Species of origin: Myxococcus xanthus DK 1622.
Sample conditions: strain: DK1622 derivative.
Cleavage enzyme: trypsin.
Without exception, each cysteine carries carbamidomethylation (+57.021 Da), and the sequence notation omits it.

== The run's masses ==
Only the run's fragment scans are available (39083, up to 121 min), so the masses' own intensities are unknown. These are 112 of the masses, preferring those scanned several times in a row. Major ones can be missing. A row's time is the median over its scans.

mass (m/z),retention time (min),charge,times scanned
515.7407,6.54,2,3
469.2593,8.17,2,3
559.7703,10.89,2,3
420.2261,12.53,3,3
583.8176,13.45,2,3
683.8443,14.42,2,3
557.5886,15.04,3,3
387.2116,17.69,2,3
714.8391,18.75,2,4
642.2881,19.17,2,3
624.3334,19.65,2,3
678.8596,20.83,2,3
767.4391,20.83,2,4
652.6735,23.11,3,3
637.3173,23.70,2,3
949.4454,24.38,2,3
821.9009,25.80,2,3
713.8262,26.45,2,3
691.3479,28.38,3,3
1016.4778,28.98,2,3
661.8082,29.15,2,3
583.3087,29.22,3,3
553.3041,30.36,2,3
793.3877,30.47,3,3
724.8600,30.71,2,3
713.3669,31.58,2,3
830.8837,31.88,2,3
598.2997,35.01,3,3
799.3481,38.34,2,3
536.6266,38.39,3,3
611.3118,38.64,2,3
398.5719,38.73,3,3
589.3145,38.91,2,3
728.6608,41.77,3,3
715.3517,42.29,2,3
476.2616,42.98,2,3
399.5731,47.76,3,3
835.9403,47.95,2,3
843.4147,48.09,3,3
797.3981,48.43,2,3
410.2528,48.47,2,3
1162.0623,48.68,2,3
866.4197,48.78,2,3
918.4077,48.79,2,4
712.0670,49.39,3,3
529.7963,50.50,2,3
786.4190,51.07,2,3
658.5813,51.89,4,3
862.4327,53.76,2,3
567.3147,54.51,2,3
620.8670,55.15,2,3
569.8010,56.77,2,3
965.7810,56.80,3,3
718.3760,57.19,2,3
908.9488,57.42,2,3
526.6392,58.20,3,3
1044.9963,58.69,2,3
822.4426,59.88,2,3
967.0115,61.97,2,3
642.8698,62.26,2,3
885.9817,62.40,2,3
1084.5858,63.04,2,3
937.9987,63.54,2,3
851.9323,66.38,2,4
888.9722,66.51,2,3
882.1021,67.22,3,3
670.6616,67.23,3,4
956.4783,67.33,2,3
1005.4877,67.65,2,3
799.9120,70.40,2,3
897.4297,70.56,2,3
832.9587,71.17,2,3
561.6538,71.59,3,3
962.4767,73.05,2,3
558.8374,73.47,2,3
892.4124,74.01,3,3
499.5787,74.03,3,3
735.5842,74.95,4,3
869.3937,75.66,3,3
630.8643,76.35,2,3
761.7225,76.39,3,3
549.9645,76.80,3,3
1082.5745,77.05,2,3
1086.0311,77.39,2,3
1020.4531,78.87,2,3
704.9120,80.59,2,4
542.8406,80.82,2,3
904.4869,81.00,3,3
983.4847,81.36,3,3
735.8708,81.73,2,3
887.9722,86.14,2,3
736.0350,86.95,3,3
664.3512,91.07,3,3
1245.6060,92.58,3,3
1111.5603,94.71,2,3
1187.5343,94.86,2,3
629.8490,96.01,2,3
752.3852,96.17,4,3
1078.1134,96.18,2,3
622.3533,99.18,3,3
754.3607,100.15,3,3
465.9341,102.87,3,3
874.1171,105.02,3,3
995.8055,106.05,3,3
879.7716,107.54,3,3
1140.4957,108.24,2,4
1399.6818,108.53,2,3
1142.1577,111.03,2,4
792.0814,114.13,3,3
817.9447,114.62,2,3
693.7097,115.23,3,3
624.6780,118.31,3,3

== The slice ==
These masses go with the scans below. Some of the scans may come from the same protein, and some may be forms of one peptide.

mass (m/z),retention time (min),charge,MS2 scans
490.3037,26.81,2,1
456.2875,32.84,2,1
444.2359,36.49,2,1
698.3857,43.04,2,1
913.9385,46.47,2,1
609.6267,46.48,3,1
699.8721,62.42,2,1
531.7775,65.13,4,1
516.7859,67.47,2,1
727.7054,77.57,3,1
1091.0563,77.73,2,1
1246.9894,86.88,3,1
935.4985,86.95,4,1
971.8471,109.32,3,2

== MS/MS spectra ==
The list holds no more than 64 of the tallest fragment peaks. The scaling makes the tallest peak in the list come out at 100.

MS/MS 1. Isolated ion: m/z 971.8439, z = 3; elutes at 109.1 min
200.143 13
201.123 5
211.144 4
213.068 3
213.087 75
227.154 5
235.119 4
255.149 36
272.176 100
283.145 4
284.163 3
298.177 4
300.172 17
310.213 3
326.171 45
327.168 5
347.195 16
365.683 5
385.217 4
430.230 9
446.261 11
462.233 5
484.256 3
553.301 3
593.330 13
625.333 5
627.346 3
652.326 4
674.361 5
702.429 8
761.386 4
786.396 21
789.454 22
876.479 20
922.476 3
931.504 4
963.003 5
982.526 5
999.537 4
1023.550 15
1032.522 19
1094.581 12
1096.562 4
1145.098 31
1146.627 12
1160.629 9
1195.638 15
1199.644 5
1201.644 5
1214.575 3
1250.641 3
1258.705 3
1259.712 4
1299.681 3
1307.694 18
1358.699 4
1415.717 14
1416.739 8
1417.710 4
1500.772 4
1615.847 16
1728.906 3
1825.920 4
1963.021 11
Labelled peaks:
m/z 201.12: internal-LS
m/z 211.14: internal-IP
m/z 213.09: internal-PD
m/z 235.12: internal-PH
m/z 272.18: a2
m/z 284.16: internal-SPV
m/z 300.17: b2
m/z 326.17: internal-IPD
m/z 327.17: internal-PGAT
m/z 347.20: y3
m/z 430.23: y8-NH3(2+)
m/z 446.26: y4
m/z 593.33: y5
m/z 625.33: b5
m/z 761.39: b7-H2O
m/z 789.45: y7
m/z 876.48: y8
m/z 1023.55: y9
m/z 1094.58: y10
m/z 1096.56: y21(2+)
m/z 1145.10: y22(2+)
m/z 1195.64: y11
m/z 1201.64: y23(2+)
m/z 1250.64: y24-NH3(2+)
m/z 1307.69: y25(2+)
m/z 1358.70: y12
m/z 1415.72: y13
m/z 1615.85: y15
m/z 1728.91: y16
m/z 1963.02: y18
Rank 1: WIPDLPGATPHLSLGYTAFSPVFVAEK
Conf.: high, 99%
Also possible: none
Source protein: Peptidase M1 membrane alanine aminopeptidase domain-containing protein (MXAN_3159, Q1D7L1)

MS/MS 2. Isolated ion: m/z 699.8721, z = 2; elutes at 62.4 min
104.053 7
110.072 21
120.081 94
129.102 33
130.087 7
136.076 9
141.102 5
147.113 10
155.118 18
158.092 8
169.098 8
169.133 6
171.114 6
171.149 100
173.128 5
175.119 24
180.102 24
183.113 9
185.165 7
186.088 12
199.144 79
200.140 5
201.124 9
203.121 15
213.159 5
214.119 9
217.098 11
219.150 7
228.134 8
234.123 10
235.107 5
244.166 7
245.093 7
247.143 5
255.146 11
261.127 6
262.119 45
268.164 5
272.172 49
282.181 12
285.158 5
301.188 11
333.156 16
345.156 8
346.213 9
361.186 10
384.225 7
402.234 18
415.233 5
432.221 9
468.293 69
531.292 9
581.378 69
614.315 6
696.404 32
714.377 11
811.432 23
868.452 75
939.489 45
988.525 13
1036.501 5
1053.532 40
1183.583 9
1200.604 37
Labelled peaks:
m/z 120.08: immonium F
m/z 158.09: y1-NH3
m/z 171.15: a2
m/z 175.12: y1
m/z 186.09: internal-NA
m/z 199.14: b2
m/z 219.15: internal-VF-CO
m/z 234.12: internal-FN-CO
m/z 247.14: internal-VF
m/z 255.15: y2-NH3
m/z 262.12: internal-FN
m/z 272.17: y2
m/z 333.16: internal-FNA
m/z 346.21: b3
m/z 361.19: internal-VFN
m/z 432.22: internal-VFNA
m/z 468.29: y4
m/z 531.29: b5
m/z 581.38: y5
m/z 696.40: y6
m/z 811.43: y7
m/z 868.45: y8
m/z 939.49: y9
m/z 1036.50: y10-NH3
m/z 1053.53: y10
m/z 1183.58: y11-NH3
m/z 1200.60: y11
Rank 1: VVFNAGN[+0.9840]DIPVPR
Conf.: high, 99%
Also possible: none
Source protein: Peptidase M1 membrane alanine aminopeptidase domain-containing protein (MXAN_3159, Q1D7L1)

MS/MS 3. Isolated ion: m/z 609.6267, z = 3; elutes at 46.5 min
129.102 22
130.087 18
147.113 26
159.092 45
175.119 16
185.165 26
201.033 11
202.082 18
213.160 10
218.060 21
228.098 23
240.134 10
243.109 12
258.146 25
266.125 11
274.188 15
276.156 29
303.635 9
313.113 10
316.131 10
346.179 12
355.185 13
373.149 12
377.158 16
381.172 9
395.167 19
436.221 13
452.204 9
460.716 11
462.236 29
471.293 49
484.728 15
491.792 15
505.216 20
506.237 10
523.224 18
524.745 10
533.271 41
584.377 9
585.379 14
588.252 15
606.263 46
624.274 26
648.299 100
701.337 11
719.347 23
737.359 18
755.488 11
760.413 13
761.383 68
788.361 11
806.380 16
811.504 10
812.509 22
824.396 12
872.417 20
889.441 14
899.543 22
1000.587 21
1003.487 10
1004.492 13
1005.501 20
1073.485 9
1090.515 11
Labelled peaks:
m/z 129.10: y1-H2O
m/z 130.09: y1-NH3
m/z 147.11: y1
m/z 159.09: immonium W
m/z 202.08: internal-SN
m/z 243.11: internal-NQ
m/z 258.15: y2-H2O
m/z 266.13: internal-QH
m/z 276.16: y2
m/z 303.64: b5-H2O(2+)
m/z 316.13: internal-WE
m/z 373.15: internal-DAW
m/z 377.16: b3-H2O
m/z 395.17: b3
m/z 436.22: y7-H2O(2+)
m/z 460.72: b8-H2O(2+)
m/z 462.24: y3
m/z 505.22: b4-H2O
m/z 523.22: b4
m/z 524.75: b9-H2O(2+)
m/z 533.27: y4
m/z 606.26: b5-H2O
m/z 624.27: b5
m/z 648.30: y5
m/z 719.35: b6-H2O
m/z 737.36: b6
m/z 761.38: y6
m/z 806.38: b7-H2O
m/z 824.40: b7
m/z 872.42: y7-NH3
m/z 889.44: y7
m/z 1003.49: y8
m/z 1004.49: y8 13C
m/z 1073.49: y9-NH3
m/z 1090.52: y9
Rank 1: EQHQTLSNQLDAWEK
Conf.: high, 99%
Also possible: none
Source protein: Peptidase M1 membrane alanine aminopeptidase domain-containing protein (MXAN_3159, Q1D7L1)

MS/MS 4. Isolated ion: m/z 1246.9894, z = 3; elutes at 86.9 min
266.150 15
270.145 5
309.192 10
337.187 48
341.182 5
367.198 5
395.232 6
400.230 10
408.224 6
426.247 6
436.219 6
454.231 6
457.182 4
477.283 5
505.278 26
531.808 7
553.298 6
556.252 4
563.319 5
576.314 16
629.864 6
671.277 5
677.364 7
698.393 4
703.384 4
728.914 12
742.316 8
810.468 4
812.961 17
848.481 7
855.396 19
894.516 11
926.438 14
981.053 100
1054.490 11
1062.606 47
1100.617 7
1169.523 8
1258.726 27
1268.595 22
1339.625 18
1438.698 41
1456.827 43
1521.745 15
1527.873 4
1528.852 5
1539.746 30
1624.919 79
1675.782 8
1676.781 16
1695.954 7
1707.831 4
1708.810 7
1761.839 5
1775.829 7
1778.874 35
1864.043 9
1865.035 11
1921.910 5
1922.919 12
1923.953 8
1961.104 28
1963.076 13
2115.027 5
Labelled peaks:
m/z 266.15: internal-APP
m/z 270.15: internal-TPA
m/z 337.19: internal-PAAP
m/z 341.18: internal-TPAA
m/z 367.20: internal-PAPT
m/z 395.23: internal-PTPV
m/z 400.23: y3
m/z 408.22: internal-PAAPA
m/z 457.18: b4
m/z 505.28: internal-PAAPPA
m/z 531.81: y10(2+)
m/z 556.25: b5
m/z 563.32: internal-PAPTPV
m/z 629.86: y12(2+)
m/z 671.28: b6
m/z 698.39: y6
m/z 728.91: y14(2+)
m/z 742.32: b7
m/z 812.96: y16(2+)
m/z 848.48: y17(2+)
m/z 855.40: b8
m/z 894.52: y8
m/z 926.44: b9
m/z 981.05: y20(2+)
m/z 1054.49: b10
m/z 1062.61: y10
m/z 1100.62: y23(2+)
m/z 1169.52: b11
m/z 1258.73: y12
m/z 1268.60: b12
m/z 1339.63: b13
m/z 1438.70: b14
m/z 1456.83: y14
m/z 1521.75: b15-H2O
m/z 1527.87: y15
m/z 1539.75: b15
m/z 1624.92: y16
m/z 1695.95: y17
m/z 1707.83: b17
m/z 1761.84: b18-NH3
m/z 1778.87: b18
m/z 1864.04: y19
m/z 1865.04: y19 13C
m/z 1961.10: y20
Rank 1: GFHDVDALAQDVAVTPAAPPAAPAPTPVPAPVLGQPQR
Conf.: high, 99%
Also possible: none
Source protein: Peptidase M1 membrane alanine aminopeptidase domain-containing protein (MXAN_3159, Q1D7L1)

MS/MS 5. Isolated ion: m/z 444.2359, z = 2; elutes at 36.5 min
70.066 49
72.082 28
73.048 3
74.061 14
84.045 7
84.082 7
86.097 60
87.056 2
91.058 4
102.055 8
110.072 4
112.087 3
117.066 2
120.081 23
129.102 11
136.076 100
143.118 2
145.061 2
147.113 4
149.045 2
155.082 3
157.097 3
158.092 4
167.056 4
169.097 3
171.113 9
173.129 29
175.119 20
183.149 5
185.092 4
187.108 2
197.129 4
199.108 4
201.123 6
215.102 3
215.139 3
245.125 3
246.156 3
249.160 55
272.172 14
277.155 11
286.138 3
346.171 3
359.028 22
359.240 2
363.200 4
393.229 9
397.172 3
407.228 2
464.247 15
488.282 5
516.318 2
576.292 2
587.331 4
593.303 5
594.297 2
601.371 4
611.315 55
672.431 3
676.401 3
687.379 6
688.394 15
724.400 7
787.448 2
Labelled peaks:
m/z 74.06: immonium T
m/z 86.10: immonium L/I
m/z 112.09: immonium R-NH3
m/z 120.08: immonium F
m/z 136.08: immonium Y
m/z 158.09: y1-NH3
m/z 175.12: y1
m/z 245.13: y2-NH3
m/z 249.16: a2
m/z 277.16: b2
m/z 346.17: y3-NH3
m/z 363.20: y3
m/z 464.25: y4
m/z 593.30: y5-H2O
m/z 611.32: y5
m/z 724.40: y6
Rank 1: YLFTTSR
Conf.: high, 99%
Also possible: none
Source protein: Peptidase M1 membrane alanine aminopeptidase domain-containing protein (MXAN_3159, Q1D7L1)

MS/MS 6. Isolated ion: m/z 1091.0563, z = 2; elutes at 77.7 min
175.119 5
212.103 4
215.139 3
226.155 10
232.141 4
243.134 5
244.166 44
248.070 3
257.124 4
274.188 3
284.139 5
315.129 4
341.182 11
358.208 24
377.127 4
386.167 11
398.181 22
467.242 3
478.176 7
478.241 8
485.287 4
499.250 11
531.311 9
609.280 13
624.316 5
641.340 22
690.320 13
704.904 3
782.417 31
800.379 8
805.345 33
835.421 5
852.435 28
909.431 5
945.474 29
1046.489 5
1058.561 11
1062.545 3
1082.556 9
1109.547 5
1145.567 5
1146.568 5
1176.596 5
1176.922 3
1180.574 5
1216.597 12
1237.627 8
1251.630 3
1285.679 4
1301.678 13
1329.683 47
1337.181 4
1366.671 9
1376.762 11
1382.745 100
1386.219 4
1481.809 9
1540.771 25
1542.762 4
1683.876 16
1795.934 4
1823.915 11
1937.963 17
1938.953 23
Labelled peaks:
m/z 212.10: internal-PN
m/z 226.16: y2-H2O
m/z 244.17: y2
m/z 284.14: internal-PW
m/z 341.18: y3-NH3
m/z 358.21: y3
m/z 398.18: internal-NPW
m/z 478.24: b4
m/z 609.28: internal-PNPWN
m/z 624.32: y5-NH3
m/z 641.34: y5
m/z 690.32: b6
m/z 805.35: b7
m/z 852.44: y7
m/z 1046.49: b10
m/z 1082.56: prec-NH3(2+)
m/z 1145.57: b11
m/z 1146.57: b11 13C
m/z 1216.60: b12
m/z 1301.68: a13
m/z 1329.68: b13
m/z 1376.76: y13
m/z 1540.77: b15
m/z 1823.92: b17
m/z 1937.96: b18
m/z 1938.95: b18 13C
Rank 1: TYGRPDDGLAVALPNPWNPK
Conf.: high, 99%
Also possible: none
Source protein: Peptidase M1 membrane alanine aminopeptidase domain-containing protein (MXAN_3159, Q1D7L1)

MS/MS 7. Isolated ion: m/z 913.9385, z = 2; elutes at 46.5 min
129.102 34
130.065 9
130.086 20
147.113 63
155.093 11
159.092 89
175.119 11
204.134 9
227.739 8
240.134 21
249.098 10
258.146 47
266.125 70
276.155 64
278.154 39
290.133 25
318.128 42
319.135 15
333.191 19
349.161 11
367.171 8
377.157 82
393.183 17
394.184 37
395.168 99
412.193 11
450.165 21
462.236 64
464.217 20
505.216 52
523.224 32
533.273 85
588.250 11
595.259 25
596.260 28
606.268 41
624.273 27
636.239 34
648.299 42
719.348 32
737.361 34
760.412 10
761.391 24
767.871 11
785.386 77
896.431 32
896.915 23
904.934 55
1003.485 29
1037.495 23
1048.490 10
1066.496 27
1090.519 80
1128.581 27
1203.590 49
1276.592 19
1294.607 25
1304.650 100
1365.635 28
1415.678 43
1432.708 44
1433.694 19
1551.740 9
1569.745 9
Same neutral mass as scan 3, in a different charge state and at about the same time. Recurring here: scan 3's y1, y2, y3, y4, y5, y6, y8 and y9.
Labelled peaks:
m/z 129.10: y1-H2O
m/z 130.09: y1-NH3
m/z 147.11: y1
m/z 159.09: immonium W
m/z 258.15: y2-H2O
m/z 266.13: internal-QH
m/z 276.16: y2
m/z 367.17: a3
m/z 377.16: b3-H2O
m/z 394.18: internal-QHQ
m/z 395.17: b3
m/z 462.24: y3
m/z 505.22: b4-H2O
m/z 523.22: b4
m/z 533.27: y4
m/z 606.27: b5-H2O
m/z 624.27: b5
m/z 648.30: y5
m/z 719.35: b6-H2O
m/z 737.36: b6
m/z 761.39: y6
m/z 785.39: y13(2+)
m/z 904.93: prec-H2O(2+)
m/z 1003.49: y8
m/z 1048.49: b9-H2O
m/z 1066.50: b9
m/z 1090.52: y9
m/z 1203.59: y10
m/z 1276.59: b11-H2O
m/z 1294.61: b11
m/z 1304.65: y11
m/z 1365.64: b12
m/z 1415.68: y12-NH3
m/z 1432.71: y12
Rank 1: EQHQTLSNQLDAWEK
Conf.: high, 99%
Also possible: none
Source protein: Peptidase M1 membrane alanine aminopeptidase domain-containing protein (MXAN_3159, Q1D7L1)

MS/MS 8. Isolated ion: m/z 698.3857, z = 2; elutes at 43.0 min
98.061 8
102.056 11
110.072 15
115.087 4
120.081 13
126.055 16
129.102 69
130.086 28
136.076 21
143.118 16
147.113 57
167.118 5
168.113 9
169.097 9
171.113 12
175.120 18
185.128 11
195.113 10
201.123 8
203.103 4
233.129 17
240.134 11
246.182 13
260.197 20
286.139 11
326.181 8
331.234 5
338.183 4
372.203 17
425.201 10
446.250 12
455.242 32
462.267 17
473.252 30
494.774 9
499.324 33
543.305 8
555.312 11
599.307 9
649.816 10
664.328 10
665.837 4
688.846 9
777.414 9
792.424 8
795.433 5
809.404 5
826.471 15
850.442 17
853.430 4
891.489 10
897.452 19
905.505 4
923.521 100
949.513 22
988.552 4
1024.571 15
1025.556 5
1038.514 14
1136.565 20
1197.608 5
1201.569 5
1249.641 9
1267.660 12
Labelled peaks:
m/z 102.06: immonium E
m/z 129.10: y1-H2O
m/z 130.09: y1-NH3
m/z 147.11: y1
m/z 167.12: internal-PP-CO
m/z 168.11: b2-H2O
m/z 169.10: b2-NH3
m/z 185.13: internal-AL
m/z 195.11: internal-PP
m/z 240.13: internal-PAA
m/z 260.20: y2
m/z 331.23: y3
m/z 372.20: b3
m/z 425.20: internal-PPTE
m/z 455.24: b4-H2O
m/z 462.27: y9(2+)
m/z 473.25: b4
m/z 499.32: y5
m/z 826.47: y8
m/z 897.45: b8
m/z 905.51: y9-H2O
m/z 923.52: y9
m/z 1024.57: y10
m/z 1136.57: b11
m/z 1267.66: y12
Rank 1: KGWTPPTEPAALK
Conf.: high, 99%
Also possible: none
Source protein: Peptidase M1 membrane alanine aminopeptidase domain-containing protein (MXAN_3159, Q1D7L1)

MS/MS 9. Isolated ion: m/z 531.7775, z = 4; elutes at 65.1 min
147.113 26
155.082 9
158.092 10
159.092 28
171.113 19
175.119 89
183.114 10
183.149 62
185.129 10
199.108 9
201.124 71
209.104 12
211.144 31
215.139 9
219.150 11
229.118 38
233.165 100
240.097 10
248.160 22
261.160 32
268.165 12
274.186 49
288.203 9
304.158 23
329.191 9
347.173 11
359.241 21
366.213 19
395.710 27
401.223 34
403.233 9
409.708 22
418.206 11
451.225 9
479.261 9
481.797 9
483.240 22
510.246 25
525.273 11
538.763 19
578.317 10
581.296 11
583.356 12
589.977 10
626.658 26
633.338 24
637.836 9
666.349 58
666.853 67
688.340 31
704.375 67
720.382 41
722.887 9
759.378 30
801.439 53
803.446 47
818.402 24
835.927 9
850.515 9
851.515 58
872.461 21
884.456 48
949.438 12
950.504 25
Labelled peaks:
m/z 158.09: y1-NH3
m/z 159.09: immonium W
m/z 175.12: y1
m/z 201.12: a2
m/z 229.12: b2
m/z 274.19: y2
m/z 401.22: internal-VAMV
m/z 403.23: y3
m/z 589.98: y15(3+)
m/z 633.34: y5
m/z 704.38: y6
m/z 803.45: y7
m/z 835.93: y14(2+)
m/z 884.46: y15(2+)
m/z 950.50: y8
Rank 1: VEQPGSRPWHFVAMVEVR
Conf.: high, 99%
Also possible: none
Source protein: Peptidase M1 membrane alanine aminopeptidase domain-containing protein (MXAN_3159, Q1D7L1)

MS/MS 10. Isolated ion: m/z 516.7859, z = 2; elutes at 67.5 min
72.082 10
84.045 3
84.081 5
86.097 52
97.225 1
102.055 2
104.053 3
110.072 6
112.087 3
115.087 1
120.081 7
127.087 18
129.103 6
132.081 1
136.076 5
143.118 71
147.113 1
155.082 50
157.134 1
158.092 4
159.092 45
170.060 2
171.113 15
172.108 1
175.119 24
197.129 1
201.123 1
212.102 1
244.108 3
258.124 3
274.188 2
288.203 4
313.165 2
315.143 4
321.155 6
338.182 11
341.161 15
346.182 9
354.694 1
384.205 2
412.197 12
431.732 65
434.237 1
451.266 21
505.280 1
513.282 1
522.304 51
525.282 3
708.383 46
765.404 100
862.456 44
Labelled peaks:
m/z 86.10: immonium L/I
m/z 112.09: immonium R-NH3
m/z 127.09: internal-PG-CO
m/z 136.08: immonium Y
m/z 143.12: a2
m/z 155.08: internal-PG
m/z 158.09: y1-NH3
m/z 159.09: immonium W
m/z 171.11: b2
m/z 175.12: y1
m/z 244.11: internal-GW
m/z 258.12: internal-WA
m/z 315.14: internal-GWA
m/z 321.16: y2-NH3
m/z 338.18: y2
m/z 341.16: internal-PGW
m/z 346.18: y5-NH3(2+)
m/z 354.69: y5(2+)
m/z 412.20: internal-PGWA
m/z 431.73: y7(2+)
m/z 434.24: y3-NH3
m/z 451.27: y3
m/z 505.28: y4-NH3
m/z 522.30: y4
m/z 525.28: internal-PGWAL
m/z 708.38: y5
m/z 765.40: y6
m/z 862.46: y7
Rank 1: GLPGWALYR
Conf.: high, 99%
Also possible: none
Source protein: Peptidase M1 membrane alanine aminopeptidase domain-containing protein (MXAN_3159, Q1D7L1)

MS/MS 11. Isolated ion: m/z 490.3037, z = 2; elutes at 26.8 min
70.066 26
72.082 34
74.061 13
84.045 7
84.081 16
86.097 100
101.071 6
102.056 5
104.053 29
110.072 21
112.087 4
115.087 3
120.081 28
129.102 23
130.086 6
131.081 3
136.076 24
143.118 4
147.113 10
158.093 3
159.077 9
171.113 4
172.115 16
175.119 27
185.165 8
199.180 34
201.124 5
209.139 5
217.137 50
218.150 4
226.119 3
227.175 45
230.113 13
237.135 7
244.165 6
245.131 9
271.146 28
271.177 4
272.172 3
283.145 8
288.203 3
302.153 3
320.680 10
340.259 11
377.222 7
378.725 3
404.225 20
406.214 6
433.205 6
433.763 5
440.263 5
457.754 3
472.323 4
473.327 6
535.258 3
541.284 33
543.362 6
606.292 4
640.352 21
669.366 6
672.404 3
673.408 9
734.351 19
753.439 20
Labelled peaks:
m/z 72.08: immonium V
m/z 74.06: immonium T
m/z 86.10: immonium L/I
m/z 110.07: immonium H
m/z 112.09: immonium R-NH3
m/z 131.08: internal-GT-CO
m/z 158.09: y1-NH3
m/z 159.08: internal-GT
m/z 175.12: y1
m/z 199.18: a2
m/z 209.14: internal-VH-CO
m/z 227.18: b2
m/z 230.11: internal-GTA
m/z 237.14: internal-VH
m/z 271.15: y5(2+)
m/z 320.68: y6(2+)
m/z 340.26: b3
m/z 377.22: y7(2+)
m/z 404.23: y4
m/z 433.76: y8(2+)
m/z 541.28: y5
m/z 640.35: y6
m/z 753.44: y7
Rank 1: LLLVHGTAR
Conf.: fairly high, 90%
Also possible: none
Source protein: Peptidase M1 membrane alanine aminopeptidase domain-containing protein (MXAN_3159, Q1D7L1)

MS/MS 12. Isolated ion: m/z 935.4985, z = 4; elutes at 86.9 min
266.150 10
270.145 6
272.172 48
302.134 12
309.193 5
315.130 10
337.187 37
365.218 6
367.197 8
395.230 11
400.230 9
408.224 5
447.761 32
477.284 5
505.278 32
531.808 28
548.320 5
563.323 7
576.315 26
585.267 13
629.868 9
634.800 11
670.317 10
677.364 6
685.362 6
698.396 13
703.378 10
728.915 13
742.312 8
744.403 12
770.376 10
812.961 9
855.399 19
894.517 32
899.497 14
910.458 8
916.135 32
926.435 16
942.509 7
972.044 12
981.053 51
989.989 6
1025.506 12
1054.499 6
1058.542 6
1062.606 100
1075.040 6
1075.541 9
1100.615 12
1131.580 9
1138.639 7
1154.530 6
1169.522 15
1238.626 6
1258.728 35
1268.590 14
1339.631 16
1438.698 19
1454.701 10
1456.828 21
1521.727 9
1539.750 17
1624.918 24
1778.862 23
Same neutral mass as scan 4, in a different charge state and at about the same time. Shared peaks include that scan's y12, y12(2+), y14, y14(2+), y16, y16(2+), y20(2+) and y23(2+).
Labelled peaks:
m/z 266.15: internal-APP
m/z 270.15: internal-TPA
m/z 315.13: internal-AQD
m/z 337.19: internal-PAAP
m/z 365.22: internal-PVPA
m/z 367.20: internal-PAPT
m/z 395.23: internal-PTPV
m/z 400.23: y3
m/z 408.22: internal-PAAPA
m/z 447.76: y8(2+)
m/z 505.28: internal-PAAPPA
m/z 531.81: y10(2+)
m/z 563.32: internal-PAPTPV
m/z 585.27: b11(2+)
m/z 629.87: y12(2+)
m/z 634.80: b12(2+)
m/z 670.32: b13(2+)
m/z 698.40: y6
m/z 728.92: y14(2+)
m/z 742.31: b7
m/z 770.38: b15(2+)
m/z 812.96: y16(2+)
m/z 855.40: b8
m/z 894.52: y8
m/z 926.44: b9
m/z 972.04: y20-H2O(2+)
m/z 981.05: y20(2+)
m/z 1054.50: b10
m/z 1062.61: y10
m/z 1100.62: y23(2+)
m/z 1169.52: b11
m/z 1258.73: y12
m/z 1268.59: b12
m/z 1339.63: b13
m/z 1438.70: b14
m/z 1456.83: y14
m/z 1521.73: b15-H2O
m/z 1539.75: b15
m/z 1624.92: y16
m/z 1778.86: b18
Rank 1: GFHDVDALAQDVAVTPAAPPAAPAPTPVPAPVLGQPQR
Conf.: fairly high, 90%
Also possible: none
Source protein: Peptidase M1 membrane alanine aminopeptidase domain-containing protein (MXAN_3159, Q1D7L1)

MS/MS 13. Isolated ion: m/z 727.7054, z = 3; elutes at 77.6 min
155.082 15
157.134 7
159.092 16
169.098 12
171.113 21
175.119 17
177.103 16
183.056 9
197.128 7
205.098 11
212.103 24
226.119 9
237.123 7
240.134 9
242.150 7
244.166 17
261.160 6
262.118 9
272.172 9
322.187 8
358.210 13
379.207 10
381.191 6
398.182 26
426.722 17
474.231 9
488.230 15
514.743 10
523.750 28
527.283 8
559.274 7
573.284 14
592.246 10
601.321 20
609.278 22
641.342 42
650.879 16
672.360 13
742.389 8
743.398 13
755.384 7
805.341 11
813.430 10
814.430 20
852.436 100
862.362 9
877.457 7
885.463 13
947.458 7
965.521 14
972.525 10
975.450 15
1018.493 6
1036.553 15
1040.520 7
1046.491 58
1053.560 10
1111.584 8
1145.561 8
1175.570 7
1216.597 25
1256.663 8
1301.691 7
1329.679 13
Same neutral mass as scan 6, in a different charge state and at about the same time. Shared peaks include that scan's b10, b11, b12, b13, y2, y3, y5 and y7.
Labelled peaks:
m/z 159.09: immonium W
m/z 171.11: internal-GL
m/z 212.10: internal-PN
m/z 237.12: a2
m/z 242.15: internal-GLA
m/z 244.17: y2
m/z 358.21: y3
m/z 398.18: internal-NPW
m/z 426.72: y7(2+)
m/z 488.23: b9(2+)
m/z 514.74: b10-H2O(2+)
m/z 523.75: b10(2+)
m/z 573.28: b11(2+)
m/z 609.28: internal-PNPWN
m/z 641.34: y5
m/z 755.38: y6
m/z 805.34: b7
m/z 852.44: y7
m/z 862.36: b8
m/z 947.46: a9
m/z 965.52: y8
m/z 975.45: b9
m/z 1018.49: a10
m/z 1036.55: y9
m/z 1046.49: b10
m/z 1145.56: b11
m/z 1216.60: b12
m/z 1301.69: a13
m/z 1329.68: b13
Rank 1: TYGRPDDGLAVALPNPWNPK
Conf.: high, 99%
Also possible: none
Source protein: Peptidase M1 membrane alanine aminopeptidase domain-containing protein (MXAN_3159, Q1D7L1)

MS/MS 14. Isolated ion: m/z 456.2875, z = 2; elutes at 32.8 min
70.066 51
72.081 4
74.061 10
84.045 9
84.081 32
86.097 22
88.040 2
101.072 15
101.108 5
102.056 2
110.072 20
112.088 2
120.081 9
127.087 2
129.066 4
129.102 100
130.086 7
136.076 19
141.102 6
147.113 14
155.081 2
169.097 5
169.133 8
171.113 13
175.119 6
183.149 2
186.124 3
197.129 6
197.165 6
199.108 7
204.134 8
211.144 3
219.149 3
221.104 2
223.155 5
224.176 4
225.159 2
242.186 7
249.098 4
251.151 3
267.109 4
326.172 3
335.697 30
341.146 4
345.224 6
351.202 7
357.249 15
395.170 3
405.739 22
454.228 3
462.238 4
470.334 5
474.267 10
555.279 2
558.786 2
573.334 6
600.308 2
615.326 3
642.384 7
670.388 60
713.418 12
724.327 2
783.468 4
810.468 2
Labelled peaks:
m/z 70.07: immonium P
m/z 72.08: immonium V
m/z 84.05: immonium E-H2O
m/z 84.08: immonium K-NH3
m/z 86.10: immonium L/I
m/z 101.11: a1
m/z 102.06: immonium E
m/z 112.09: immonium R-NH3
m/z 175.12: y1
m/z 211.14: b4-NH3(2+)
m/z 224.18: b2-H2O
m/z 225.16: b2-NH3
m/z 242.19: b2
m/z 326.17: internal-PVE
m/z 335.70: y6(2+)
m/z 345.22: y3
m/z 474.27: y4
m/z 573.33: y5
m/z 670.39: y6
m/z 783.47: y7
Rank 1: KLPVELGR
Conf.: high, 99%
Also possible: none
Source protein: Peptidase M1 membrane alanine aminopeptidase domain-containing protein (MXAN_3159, Q1D7L1)
Probable co-eluting peptide: TPAGDIPLK/2 at m/z 456.26, with y1 147.11, b2 199.11, y3 357.25, y4 470.33, b6 555.28, y6 642.38, y7 713.42, y8 810.47

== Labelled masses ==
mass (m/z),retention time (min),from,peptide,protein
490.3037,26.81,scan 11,LLLVHGTAR,Peptidase M1 membrane alanine aminopeptidase domain-containing protein (Q1D7L1)
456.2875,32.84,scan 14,KLPVELGR,Peptidase M1 membrane alanine aminopeptidase domain-containing protein (Q1D7L1)
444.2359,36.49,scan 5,YLFTTSR,Peptidase M1 membrane alanine aminopeptidase domain-containing protein (Q1D7L1)
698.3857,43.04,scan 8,KGWTPPTEPAALK,Peptidase M1 membrane alanine aminopeptidase domain-containing protein (Q1D7L1)
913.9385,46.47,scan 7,EQHQTLSNQLDAWEK,Peptidase M1 membrane alanine aminopeptidase domain-containing protein (Q1D7L1)
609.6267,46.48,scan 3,EQHQTLSNQLDAWEK,Peptidase M1 membrane alanine aminopeptidase domain-containing protein (Q1D7L1)
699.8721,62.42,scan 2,VVFNAGN[+0.9840]DIPVPR,Peptidase M1 membrane alanine aminopeptidase domain-containing protein (Q1D7L1)
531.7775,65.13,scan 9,VEQPGSRPWHFVAMVEVR,Peptidase M1 membrane alanine aminopeptidase domain-containing protein (Q1D7L1)
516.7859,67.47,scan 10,GLPGWALYR,Peptidase M1 membrane alanine aminopeptidase domain-containing protein (Q1D7L1)
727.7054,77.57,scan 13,TYGRPDDGLAVALPNPWNPK,Peptidase M1 membrane alanine aminopeptidase domain-containing protein (Q1D7L1)
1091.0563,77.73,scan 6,TYGRPDDGLAVALPNPWNPK,Peptidase M1 membrane alanine aminopeptidase domain-containing protein (Q1D7L1)
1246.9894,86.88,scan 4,GFHDVDALAQDVAVTPAAPPAAPAPTPVPAPVLGQPQR,Peptidase M1 membrane alanine aminopeptidase domain-containing protein (Q1D7L1)
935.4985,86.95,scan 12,GFHDVDALAQDVAVTPAAPPAAPAPTPVPAPVLGQPQR,Peptidase M1 membrane alanine aminopeptidase domain-containing protein (Q1D7L1)
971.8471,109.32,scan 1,WIPDLPGATPHLSLGYTAFSPVFVAEK,Peptidase M1 membrane alanine aminopeptidase domain-containing protein (Q1D7L1)

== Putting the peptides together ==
- Scans 1, 2, 3, 4, 5, 6, 7, 8, 9, 10, 11, 12, 13 and 14: 11 peptides of Peptidase M1 membrane alanine aminopeptidase domain-containing protein (MXAN_3159, Q1D7L1). These scans cover residues 614-640, 646-658, 729-735, 845-862, 892-928, 991-998, 1007-1026, 1050-1058 and 1066-1103 of its 1103 residues.